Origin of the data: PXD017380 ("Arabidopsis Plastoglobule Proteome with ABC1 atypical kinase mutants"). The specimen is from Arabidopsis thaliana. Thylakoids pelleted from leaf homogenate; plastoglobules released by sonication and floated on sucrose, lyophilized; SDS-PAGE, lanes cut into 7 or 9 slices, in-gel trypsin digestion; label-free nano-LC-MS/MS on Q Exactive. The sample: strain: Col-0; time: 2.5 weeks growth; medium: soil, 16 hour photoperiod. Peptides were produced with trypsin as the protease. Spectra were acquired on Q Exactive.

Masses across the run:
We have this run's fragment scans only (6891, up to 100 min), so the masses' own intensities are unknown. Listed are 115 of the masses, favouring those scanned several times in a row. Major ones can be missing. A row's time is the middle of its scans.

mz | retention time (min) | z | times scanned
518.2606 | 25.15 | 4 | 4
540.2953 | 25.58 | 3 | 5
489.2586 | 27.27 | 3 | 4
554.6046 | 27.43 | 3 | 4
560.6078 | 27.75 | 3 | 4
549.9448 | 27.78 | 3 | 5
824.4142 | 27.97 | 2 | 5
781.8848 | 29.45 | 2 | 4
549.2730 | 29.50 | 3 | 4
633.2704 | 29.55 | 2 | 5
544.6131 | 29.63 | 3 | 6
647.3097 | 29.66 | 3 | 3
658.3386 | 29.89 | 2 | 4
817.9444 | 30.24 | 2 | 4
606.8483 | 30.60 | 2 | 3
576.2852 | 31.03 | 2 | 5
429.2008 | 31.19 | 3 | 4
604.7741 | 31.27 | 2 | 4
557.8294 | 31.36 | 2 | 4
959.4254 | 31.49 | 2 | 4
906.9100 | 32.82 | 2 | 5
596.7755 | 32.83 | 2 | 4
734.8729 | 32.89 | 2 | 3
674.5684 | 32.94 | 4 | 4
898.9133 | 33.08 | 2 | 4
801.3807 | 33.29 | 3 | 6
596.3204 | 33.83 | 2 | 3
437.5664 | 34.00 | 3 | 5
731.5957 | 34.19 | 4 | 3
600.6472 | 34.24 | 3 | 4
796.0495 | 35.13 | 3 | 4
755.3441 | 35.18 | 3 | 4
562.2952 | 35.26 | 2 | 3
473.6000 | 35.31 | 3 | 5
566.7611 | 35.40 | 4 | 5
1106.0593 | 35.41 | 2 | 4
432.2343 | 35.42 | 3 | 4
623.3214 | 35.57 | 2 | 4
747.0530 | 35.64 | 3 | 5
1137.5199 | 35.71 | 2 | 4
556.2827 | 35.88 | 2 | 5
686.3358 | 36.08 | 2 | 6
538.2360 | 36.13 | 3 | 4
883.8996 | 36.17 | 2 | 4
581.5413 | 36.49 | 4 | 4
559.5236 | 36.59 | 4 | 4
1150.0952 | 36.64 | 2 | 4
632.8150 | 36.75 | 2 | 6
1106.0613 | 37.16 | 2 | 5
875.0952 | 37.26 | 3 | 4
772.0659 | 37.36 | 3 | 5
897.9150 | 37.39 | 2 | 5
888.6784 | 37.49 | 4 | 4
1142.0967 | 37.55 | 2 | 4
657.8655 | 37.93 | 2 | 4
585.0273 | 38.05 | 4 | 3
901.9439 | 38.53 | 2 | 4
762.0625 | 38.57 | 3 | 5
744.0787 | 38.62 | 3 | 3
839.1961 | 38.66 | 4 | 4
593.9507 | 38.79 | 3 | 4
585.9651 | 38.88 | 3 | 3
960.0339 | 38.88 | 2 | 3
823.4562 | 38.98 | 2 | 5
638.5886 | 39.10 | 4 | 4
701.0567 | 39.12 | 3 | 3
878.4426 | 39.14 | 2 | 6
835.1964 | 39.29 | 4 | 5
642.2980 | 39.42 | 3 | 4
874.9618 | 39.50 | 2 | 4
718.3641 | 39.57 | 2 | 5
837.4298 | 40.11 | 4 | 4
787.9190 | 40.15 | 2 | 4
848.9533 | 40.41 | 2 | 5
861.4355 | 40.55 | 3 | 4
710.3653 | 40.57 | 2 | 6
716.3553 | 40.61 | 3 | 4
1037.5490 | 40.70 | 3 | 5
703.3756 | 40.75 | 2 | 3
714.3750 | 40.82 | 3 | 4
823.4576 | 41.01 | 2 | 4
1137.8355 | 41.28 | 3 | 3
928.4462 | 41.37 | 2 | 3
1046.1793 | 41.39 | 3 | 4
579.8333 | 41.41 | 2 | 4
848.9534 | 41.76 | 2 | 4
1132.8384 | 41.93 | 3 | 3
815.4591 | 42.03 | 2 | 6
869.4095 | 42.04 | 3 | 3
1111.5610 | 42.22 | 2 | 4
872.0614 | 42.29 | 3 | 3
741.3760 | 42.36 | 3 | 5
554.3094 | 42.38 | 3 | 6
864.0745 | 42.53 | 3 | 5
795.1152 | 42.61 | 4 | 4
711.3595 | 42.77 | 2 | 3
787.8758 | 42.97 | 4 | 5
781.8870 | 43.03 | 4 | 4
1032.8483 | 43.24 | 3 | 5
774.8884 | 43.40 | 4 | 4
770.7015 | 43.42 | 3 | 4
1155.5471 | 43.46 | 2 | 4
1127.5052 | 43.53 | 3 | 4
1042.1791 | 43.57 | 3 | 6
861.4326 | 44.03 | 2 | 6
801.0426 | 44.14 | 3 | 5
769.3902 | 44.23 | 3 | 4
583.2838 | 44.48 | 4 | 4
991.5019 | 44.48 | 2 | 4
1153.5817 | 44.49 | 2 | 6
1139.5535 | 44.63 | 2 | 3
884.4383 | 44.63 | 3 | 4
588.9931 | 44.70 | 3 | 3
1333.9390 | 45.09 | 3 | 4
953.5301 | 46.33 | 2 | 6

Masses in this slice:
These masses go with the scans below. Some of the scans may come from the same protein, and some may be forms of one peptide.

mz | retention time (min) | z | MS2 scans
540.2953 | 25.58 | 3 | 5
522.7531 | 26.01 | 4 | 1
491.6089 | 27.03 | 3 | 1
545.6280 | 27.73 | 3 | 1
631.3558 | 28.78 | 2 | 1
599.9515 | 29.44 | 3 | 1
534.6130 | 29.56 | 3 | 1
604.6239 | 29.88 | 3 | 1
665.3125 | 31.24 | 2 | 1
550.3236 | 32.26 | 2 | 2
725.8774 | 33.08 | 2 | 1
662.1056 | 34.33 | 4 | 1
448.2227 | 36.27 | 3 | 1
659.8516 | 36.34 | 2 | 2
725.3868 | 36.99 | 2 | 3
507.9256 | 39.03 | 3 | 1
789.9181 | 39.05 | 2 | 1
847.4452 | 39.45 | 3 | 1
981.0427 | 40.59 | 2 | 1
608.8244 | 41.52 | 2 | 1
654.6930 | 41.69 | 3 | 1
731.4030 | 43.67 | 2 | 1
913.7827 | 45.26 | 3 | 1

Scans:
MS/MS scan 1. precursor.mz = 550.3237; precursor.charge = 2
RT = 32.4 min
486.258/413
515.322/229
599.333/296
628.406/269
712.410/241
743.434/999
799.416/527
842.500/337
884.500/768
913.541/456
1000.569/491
Matches:
1. VSAVDLSLAPK, probability 99%
Source protein: Glutathione S-transferase DHAR1, mitochondrial (DHAR1, Q9FWR4)
Fragment assignments: 515.322 is y5, 628.406 is y6, 743.434 is y7, 842.500 is y8, 913.541 is y9, 1000.569 is y10

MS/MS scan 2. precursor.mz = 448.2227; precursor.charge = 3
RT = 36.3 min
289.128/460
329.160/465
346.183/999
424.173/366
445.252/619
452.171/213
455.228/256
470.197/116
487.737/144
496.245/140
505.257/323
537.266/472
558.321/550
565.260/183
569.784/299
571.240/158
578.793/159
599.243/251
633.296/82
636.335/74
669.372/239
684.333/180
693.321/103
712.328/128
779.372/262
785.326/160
Matches:
1. WFVQAELVNGR, carrying an aluminium ion in place of three protons (+23.958 Da) at an undetermined site, probability 90%
Source protein: Chlorophyll a-b binding protein 4, chloroplastic (LHCA4, P27521)
Fragment assignments: 329.160 is y3-NH3, 346.183 is y3, 445.252 is y4, 452.171 is VQAE(al) internal, 496.245 is y9-H2O^2, 505.257 is y9^2, 569.784 is y10-H2O^2, 578.793 is y10^2, 693.321 is y6-H2O, 785.326 is b6

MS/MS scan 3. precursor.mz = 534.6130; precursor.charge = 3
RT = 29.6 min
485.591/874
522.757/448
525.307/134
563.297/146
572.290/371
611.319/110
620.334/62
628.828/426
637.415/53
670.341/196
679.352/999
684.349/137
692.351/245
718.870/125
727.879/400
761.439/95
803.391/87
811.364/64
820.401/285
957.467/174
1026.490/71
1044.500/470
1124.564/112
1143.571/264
Matches:
1. FPTLVSHQESLESK, probability 99%
Source protein: Large ribosomal subunit protein uL1z (RPL10AA, Q8VZB9) (or a close relative)
Fragment assignments: 485.591 is y13^3, 522.757 is y9^2, 563.297 is y5, 572.290 is y10^2, 611.319 is b11-H2O^2, 620.334 is b11^2, 628.828 is y11^2, 670.341 is y12-H2O^2, 679.352 is y12^2, 692.351 is y6, 718.870 is y13-H2O^2, 727.879 is y13^2, 803.391 is y7-NH3, 820.401 is y7, 957.467 is y8, 1026.490 is y9-H2O, 1044.500 is y9, 1143.571 is y10

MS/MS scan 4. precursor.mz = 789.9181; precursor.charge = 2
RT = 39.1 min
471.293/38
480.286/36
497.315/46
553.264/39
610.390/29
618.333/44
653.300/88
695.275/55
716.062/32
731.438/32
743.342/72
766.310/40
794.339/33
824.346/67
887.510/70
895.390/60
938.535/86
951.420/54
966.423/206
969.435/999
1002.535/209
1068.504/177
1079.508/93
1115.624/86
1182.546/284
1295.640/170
Matches:
1. IGIINVPEW(kyn)YDAGK, probability 40%
Source protein: Chlorophyll a-b binding protein 4, chloroplastic (LHCA4, P27521), if the peptide is right
Fragment assignments: 553.264 is y5, 610.390 is b6, 695.275 is PEW(kyn)YD internal, 743.342 is y6, 766.310 is PEW(kyn)YDA internal, 951.420 is y8-H2O, 969.435 is y8, 1068.504 is y9, 1182.546 is y10, 1295.640 is y11

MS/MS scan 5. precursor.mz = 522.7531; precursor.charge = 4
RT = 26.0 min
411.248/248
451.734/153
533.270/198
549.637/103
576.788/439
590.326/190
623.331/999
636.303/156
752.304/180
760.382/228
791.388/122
Matches:
1. YESKEDLASYAAHPDHVR, probability 90%
Source protein: Stress-response A/B barrel domain-containing protein UP3 (UP3, Q9SIP1)
Fragment assignments: 411.248 is y3, 451.734 is y8^2, 533.270 is y9^2, 576.788 is y10^2, 623.331 is y5, 752.304 is b6, 760.382 is y6

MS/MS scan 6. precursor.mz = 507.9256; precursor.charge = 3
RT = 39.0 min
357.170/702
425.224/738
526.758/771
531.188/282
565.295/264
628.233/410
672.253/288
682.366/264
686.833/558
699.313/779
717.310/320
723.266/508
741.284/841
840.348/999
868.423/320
Matches:
1. INELLVVEYYSR + an aluminium ion in place of three protons (+23.958 Da) (site open), probability 40%
Source protein: Small ribosomal subunit protein uS4c (rps4, P56799), if the peptide is right
Fragment assignments: 357.170 is b3, 526.758 is y8^2, 723.266 is y5-H2O, 741.284 is y5, 840.348 is y6

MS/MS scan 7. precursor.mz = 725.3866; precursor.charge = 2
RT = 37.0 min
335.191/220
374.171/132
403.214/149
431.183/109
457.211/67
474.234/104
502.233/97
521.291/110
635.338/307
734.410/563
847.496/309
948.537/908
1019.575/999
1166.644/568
Matches:
1. GPEFATIVNSVTSK, probability 99%
Source protein: Triosephosphate isomerase, chloroplastic (TIM, Q9SKP6)
Fragment assignments: 335.191 is y3, 374.171 is PEF internal, 474.234 is a5, 502.233 is b5, 521.291 is y5, 635.338 is y6, 734.410 is y7, 847.496 is y8, 948.537 is y9, 1019.575 is y10, 1166.644 is y11

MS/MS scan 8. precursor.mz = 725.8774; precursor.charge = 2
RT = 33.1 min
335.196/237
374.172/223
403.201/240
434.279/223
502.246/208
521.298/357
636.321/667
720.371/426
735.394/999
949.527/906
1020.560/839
Relative to scan 7, the neutral mass is about 0.98 Da heavier. Recurring here: scan 7's y3 and y5. Moved by the same mass: that scan's y6 to 636.321, y7 to 735.394, y9 to 949.527, y10 to 1020.560.
Matches:
1. GPEFATIVN(deam)SVTSK, probability 90%
Source protein: Triosephosphate isomerase, chloroplastic (TIM, Q9SKP6)
Fragment assignments: 335.196 is y3, 374.172 is PEF internal, 521.298 is y5, 636.321 is y6, 735.394 is y7, 949.527 is y9, 1020.560 is y10

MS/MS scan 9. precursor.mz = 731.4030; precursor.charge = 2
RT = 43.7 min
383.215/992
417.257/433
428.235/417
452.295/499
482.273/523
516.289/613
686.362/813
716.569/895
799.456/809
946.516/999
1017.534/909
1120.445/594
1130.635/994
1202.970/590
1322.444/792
Matches:
1. LAM(ox)LAFLGFVVQH, probability 99%
Source protein: Chlorophyll a-b binding protein 4, chloroplastic (LHCA4, P27521)
Fragment assignments: 482.273 is y4, 516.289 is b5, 686.362 is y6, 799.456 is y7, 946.516 is y8, 1130.635 is y10

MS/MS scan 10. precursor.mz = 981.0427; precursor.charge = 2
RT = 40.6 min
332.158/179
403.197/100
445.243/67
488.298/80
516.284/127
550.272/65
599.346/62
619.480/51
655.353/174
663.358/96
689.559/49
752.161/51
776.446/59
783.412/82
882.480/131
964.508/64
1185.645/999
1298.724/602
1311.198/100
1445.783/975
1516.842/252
Relative to scan 9, this peptide measures about 499.28 Da heavier. The peaks in common include scan 9's b5. Moved by the same mass: scan 9's y6 to 1185.645 (y11 here), y7 to 1298.724 (y12 here), y8 to 1445.783 (y13 here).
Matches:
1. LAM(ox)LAFLGFVVQHNVTGK, probability 90%
Source protein: Chlorophyll a-b binding protein 4, chloroplastic (LHCA4, P27521)
Fragment assignments: 332.158 is b3, 445.243 is b4, 516.284 is b5, 655.353 is y6, 663.358 is b6, 776.446 is b7, 783.412 is y7, 882.480 is y8, 964.508 is y9-NH3, 1185.645 is y11, 1298.724 is y12, 1445.783 is y13, 1516.842 is y14

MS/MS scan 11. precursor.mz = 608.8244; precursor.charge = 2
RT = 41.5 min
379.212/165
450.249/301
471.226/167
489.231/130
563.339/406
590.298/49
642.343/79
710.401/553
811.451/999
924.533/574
Matches:
1. EYLTFLAGFR, probability 99%
Source protein: Thylakoid lumenal 19 kDa protein, chloroplastic (At3g63540, P82658)
Fragment assignments: 379.212 is y3, 450.249 is y4, 489.231 is b4-H2O, 563.339 is y5, 710.401 is y6, 811.451 is y7, 924.533 is y8

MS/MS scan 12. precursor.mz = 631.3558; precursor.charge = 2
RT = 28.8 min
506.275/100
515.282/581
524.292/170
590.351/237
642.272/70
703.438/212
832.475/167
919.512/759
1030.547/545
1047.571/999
Matches:
1. TIQSEISDLKK, probability 99%
Source protein: AT3g61870/F21F14_40 (F21F14.40, Q9M277)
Fragment assignments: 515.282 is y9-H2O^2, 524.292 is y9^2, 590.351 is y5, 703.438 is y6, 832.475 is y7, 919.512 is y8, 1030.547 is y9-NH3, 1047.571 is y9

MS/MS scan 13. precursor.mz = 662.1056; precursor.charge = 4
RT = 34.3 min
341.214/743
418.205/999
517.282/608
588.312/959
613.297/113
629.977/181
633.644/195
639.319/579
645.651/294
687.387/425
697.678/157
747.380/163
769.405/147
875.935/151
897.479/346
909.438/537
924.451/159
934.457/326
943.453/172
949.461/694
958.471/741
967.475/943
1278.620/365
Matches:
1. TLGGILLPSTAQSKPQGGEVVAVGEGR and an aluminium ion in place of three protons (+23.958 Da), position not fixed by the fragments, probability 40%
Source protein: 20 kDa chaperonin, chloroplastic (CPN20, O65282), if the peptide is right
Fragment assignments: 418.205 is y4, 517.282 is y5, 588.312 is y6, 687.387 is y7, 697.678 is y21^3, 747.380 is y15^2, 1278.620 is y13

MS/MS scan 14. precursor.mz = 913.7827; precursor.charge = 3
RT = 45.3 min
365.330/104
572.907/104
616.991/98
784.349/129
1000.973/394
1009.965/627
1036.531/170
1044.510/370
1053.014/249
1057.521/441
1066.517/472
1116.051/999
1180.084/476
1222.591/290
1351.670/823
Matches:
1. GPFENLLQHLSDPW(diox)HNTIVQTFN, probability 35%
Source protein: Chlorophyll a-b binding protein 4, chloroplastic (LHCA4, P27521), if the peptide is right
Fragment assignments: 1000.973 is b17-H2O^2, 1036.531 is b9, 1057.521 is b18-H2O^2, 1066.517 is b18^2, 1116.051 is b19^2, 1180.084 is b20^2, 1351.670 is b12

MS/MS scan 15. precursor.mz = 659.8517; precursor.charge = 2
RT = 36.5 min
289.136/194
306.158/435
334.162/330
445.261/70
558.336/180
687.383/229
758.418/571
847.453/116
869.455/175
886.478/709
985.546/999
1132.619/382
Matches:
1. WFVQAELVNGR, probability 99%
Source protein: Chlorophyll a-b binding protein 4, chloroplastic (LHCA4, P27521)
Fragment assignments: 306.158 is a2, 334.162 is b2, 558.336 is y5, 687.383 is y6, 758.418 is y7, 869.455 is y8-NH3, 886.478 is y8, 985.546 is y9, 1132.619 is y10

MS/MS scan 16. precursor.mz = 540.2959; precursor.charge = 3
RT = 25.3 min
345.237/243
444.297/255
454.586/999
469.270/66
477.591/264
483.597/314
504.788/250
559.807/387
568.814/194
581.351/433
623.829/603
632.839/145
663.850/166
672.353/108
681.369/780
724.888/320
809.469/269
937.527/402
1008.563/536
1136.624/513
Matches:
1. VASPQQAQEVHVAVR, probability 99%
Source protein: Triosephosphate isomerase, chloroplastic (TIM, Q9SKP6)
Fragment assignments: 444.297 is y4, 454.586 is y12^3, 469.270 is y8^2, 483.597 is y13^3, 504.788 is y9^2, 559.807 is y10-H2O^2, 568.814 is y10^2, 581.351 is y5, 623.829 is y11-H2O^2, 632.839 is y11^2, 672.353 is y12-H2O^2, 681.369 is y12^2, 724.888 is y13^2, 809.469 is y7, 937.527 is y8, 1008.563 is y9, 1136.624 is y10

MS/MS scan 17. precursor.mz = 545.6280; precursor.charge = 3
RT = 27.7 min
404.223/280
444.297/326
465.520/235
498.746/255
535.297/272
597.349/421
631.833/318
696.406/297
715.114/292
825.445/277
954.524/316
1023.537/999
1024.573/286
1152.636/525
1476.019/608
Matches:
1. VASPQQAQEVH(ox)VAVR, probability 40%
Source protein: Triosephosphate isomerase, chloroplastic (TIM, Q9SKP6), if the peptide is right
Fragment assignments: 404.223 is y7-H2O^2, 444.297 is y4, 597.349 is y5, 631.833 is y11-H2O^2, 696.406 is y6, 825.445 is y7, 1024.573 is y9

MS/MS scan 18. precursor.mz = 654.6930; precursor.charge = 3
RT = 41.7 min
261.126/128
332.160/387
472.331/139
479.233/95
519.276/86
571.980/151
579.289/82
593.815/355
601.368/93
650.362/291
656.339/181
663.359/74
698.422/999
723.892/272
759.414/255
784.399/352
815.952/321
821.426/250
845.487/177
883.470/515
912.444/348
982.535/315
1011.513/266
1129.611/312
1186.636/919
Against scan 10, the neutral mass is about 0.99 Da heavier. Shared peaks include that scan's b3 and b6. Moved by the same mass: that scan's y6 to 656.339, y7 to 784.399, y8 to 883.470, y11 to 1186.636.
Matches:
1. LAM(ox)LAFLGFVVQHN(deam)VTGK, probability 90%
Source protein: Chlorophyll a-b binding protein 4, chloroplastic (LHCA4, P27521)
Fragment assignments: 261.126 is M(ox)L internal, 332.160 is b3, 479.233 is M(ox)LAF internal, 519.276 is y5, 593.815 is y11^2, 650.362 is y12^2, 656.339 is y6, 663.359 is b6, 723.892 is y13^2, 759.414 is y14^2, 784.399 is y7, 815.952 is y15^2, 883.470 is y8, 982.535 is y9, 1129.611 is y10, 1186.636 is y11

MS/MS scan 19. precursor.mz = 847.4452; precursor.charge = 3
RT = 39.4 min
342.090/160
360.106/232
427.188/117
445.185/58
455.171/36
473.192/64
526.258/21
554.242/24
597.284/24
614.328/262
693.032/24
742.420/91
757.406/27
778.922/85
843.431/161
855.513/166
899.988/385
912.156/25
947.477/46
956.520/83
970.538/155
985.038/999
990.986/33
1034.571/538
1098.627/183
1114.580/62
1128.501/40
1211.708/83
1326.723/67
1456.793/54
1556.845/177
Matches:
1. EDDIVGILETEDIKDLKPLNDR, probability 99%
Source protein: 20 kDa chaperonin, chloroplastic (CPN20, O65282)
Fragment assignments: 342.090 is b3-H2O, 360.106 is b3, 455.171 is b4-H2O, 473.192 is b4, 554.242 is b5-H2O, 614.328 is y5, 742.420 is y6, 778.922 is y13^2, 843.431 is y14^2, 855.513 is y7, 899.988 is y15^2, 956.520 is y16^2, 970.538 is y8, 985.038 is y17^2, 1034.571 is y18^2, 1098.627 is y9, 1211.708 is y10, 1326.723 is y11, 1556.845 is y13

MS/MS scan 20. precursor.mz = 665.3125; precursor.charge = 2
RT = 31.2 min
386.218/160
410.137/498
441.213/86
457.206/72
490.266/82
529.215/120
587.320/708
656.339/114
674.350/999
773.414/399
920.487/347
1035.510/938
Matches:
1. YMDFVSPGSQAK, probability 99%
Source protein: Photosystem I chlorophyll a/b-binding protein 5, chloroplastic (LHCA5, Q9C639)
Fragment assignments: 410.137 is b3, 441.213 is PGSQA internal, 490.266 is y5, 587.320 is y6, 656.339 is y7-H2O, 674.350 is y7, 773.414 is y8, 920.487 is y9, 1035.510 is y10

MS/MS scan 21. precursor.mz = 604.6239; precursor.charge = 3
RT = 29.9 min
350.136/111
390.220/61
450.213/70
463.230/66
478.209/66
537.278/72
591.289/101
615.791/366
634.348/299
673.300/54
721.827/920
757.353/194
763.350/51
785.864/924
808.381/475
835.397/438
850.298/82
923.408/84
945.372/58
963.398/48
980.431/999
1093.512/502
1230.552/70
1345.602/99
Matches:
1. AAVGAPDHLGDC(pam)PFSQR, probability 70%
Source protein: Glutathione S-transferase DHAR1, mitochondrial (DHAR1, Q9FWR4), if the peptide is right
Fragment assignments: 463.230 is PDHL internal, 537.278 is y4, 615.791 is y10^2, 673.300 is y11^2, 721.827 is y12^2, 757.353 is y13^2, 785.864 is y14^2, 808.381 is y6, 835.397 is y15^2, 923.408 is y7, 963.398 is y8-NH3, 980.431 is y8, 1093.512 is y9, 1345.602 is y11

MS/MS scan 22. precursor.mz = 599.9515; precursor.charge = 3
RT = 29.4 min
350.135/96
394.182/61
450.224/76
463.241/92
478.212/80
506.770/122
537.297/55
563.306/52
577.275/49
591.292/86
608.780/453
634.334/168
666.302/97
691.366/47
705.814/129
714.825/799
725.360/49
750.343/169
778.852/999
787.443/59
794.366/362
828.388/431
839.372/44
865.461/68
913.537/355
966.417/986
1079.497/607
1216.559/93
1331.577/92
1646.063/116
Matches:
1. AAVGAPDHLGDC(cam)PFSQR, probability 99%
Source protein: Glutathione S-transferase DHAR1, mitochondrial (DHAR1, Q9FWR4)
Fragment assignments: 608.780 is y10^2, 634.334 is y5, 666.302 is y11^2, 705.814 is y12-H2O^2, 714.825 is y12^2, 750.343 is y13^2, 778.852 is y14^2, 794.366 is y6, 828.388 is y15^2, 966.417 is y8, 1079.497 is y9, 1216.559 is y10, 1331.577 is y11

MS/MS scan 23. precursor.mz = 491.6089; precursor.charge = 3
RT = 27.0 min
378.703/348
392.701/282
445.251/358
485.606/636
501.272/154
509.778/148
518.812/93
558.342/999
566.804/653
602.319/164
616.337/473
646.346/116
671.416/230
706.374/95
Matches:
1. QLVNHGH(ox)ILVNGR, probability 40%
2. QLVNH(ox)GHILVNGR, probability 35%
The fragments leave the site open.
Source protein: Small ribosomal subunit protein uS4c (rps4, P56799), if the peptide is right
Fragment assignments (first sequence): 392.701 is b7-H2O^2, 445.251 is y4, 485.606 is precursor-H2O^3, 501.272 is y9-NH3^2, 509.778 is y9^2, 558.342 is y5, 566.804 is y10^2, 616.337 is y11^2, 671.416 is y6

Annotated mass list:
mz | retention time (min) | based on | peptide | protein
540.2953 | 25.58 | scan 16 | VASPQQAQEVHVAVR | TIM
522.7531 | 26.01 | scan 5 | YESKEDLASYAAHPDHVR | UP3
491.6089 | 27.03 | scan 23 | QLVNHGH(ox)ILVNGR (only a guess) | rps4, if the peptide is right
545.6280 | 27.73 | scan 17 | VASPQQAQEVH(ox)VAVR (only a guess) | TIM, if the peptide is right
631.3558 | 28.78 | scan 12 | TIQSEISDLKK | F21F14.40
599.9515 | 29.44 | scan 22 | AAVGAPDHLGDC(cam)PFSQR | DHAR1
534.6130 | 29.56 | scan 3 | FPTLVSHQESLESK | RPL10AA (or a close relative)
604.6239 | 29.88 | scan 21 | AAVGAPDHLGDC(pam)PFSQR (uncertain) | DHAR1, if the peptide is right
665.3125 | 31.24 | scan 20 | YMDFVSPGSQAK | LHCA5
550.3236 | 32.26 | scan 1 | VSAVDLSLAPK | DHAR1
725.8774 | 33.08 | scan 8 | GPEFATIVN(deam)SVTSK | TIM
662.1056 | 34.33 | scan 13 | TLGGILLPSTAQSKPQGGEVVAVGEGR + an aluminium ion in place of three protons (+23.958 Da) (site open) (only a guess) | CPN20, if the peptide is right
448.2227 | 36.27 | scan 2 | WFVQAELVNGR and an aluminium ion in place of three protons (+23.958 Da), position not fixed by the fragments | LHCA4
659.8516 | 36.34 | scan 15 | WFVQAELVNGR | LHCA4
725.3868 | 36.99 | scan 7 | GPEFATIVNSVTSK | TIM
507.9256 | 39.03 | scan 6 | INELLVVEYYSR, carrying an aluminium ion in place of three protons (+23.958 Da) at an undetermined site (only a guess) | rps4, if the peptide is right
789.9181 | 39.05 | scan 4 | IGIINVPEW(kyn)YDAGK (only a guess) | LHCA4, if the peptide is right
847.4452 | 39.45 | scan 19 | EDDIVGILETEDIKDLKPLNDR | CPN20
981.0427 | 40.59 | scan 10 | LAM(ox)LAFLGFVVQHNVTGK | LHCA4
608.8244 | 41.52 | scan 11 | EYLTFLAGFR | At3g63540
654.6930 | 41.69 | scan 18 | LAM(ox)LAFLGFVVQHN(deam)VTGK | LHCA4
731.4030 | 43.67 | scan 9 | LAM(ox)LAFLGFVVQH | LHCA4
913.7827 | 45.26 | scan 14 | GPFENLLQHLSDPW(diox)HNTIVQTFN (only a guess) | LHCA4, if the peptide is right

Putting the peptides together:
- Scans 1 and 22: 2 peptides of Glutathione S-transferase DHAR1, mitochondrial (DHAR1, Q9FWR4). These scans cover residues 9-25 and 147-157 of its 213 residues. Scan 21 may belong here too.
- Scans 2, 9, 10, 15 and 18: 3 peptides of Chlorophyll a-b binding protein 4, chloroplastic (LHCA4, P27521). These scans cover residues 91-101 and 211-228 of its 251 residues. Scans 4 and 14 may belong here too.
- Scans 7, 8 and 16: 2 peptides of Triosephosphate isomerase, chloroplastic (TIM, Q9SKP6). These scans cover residues 235-249 and 298-311 of its 315 residues. Scan 17 may belong here too.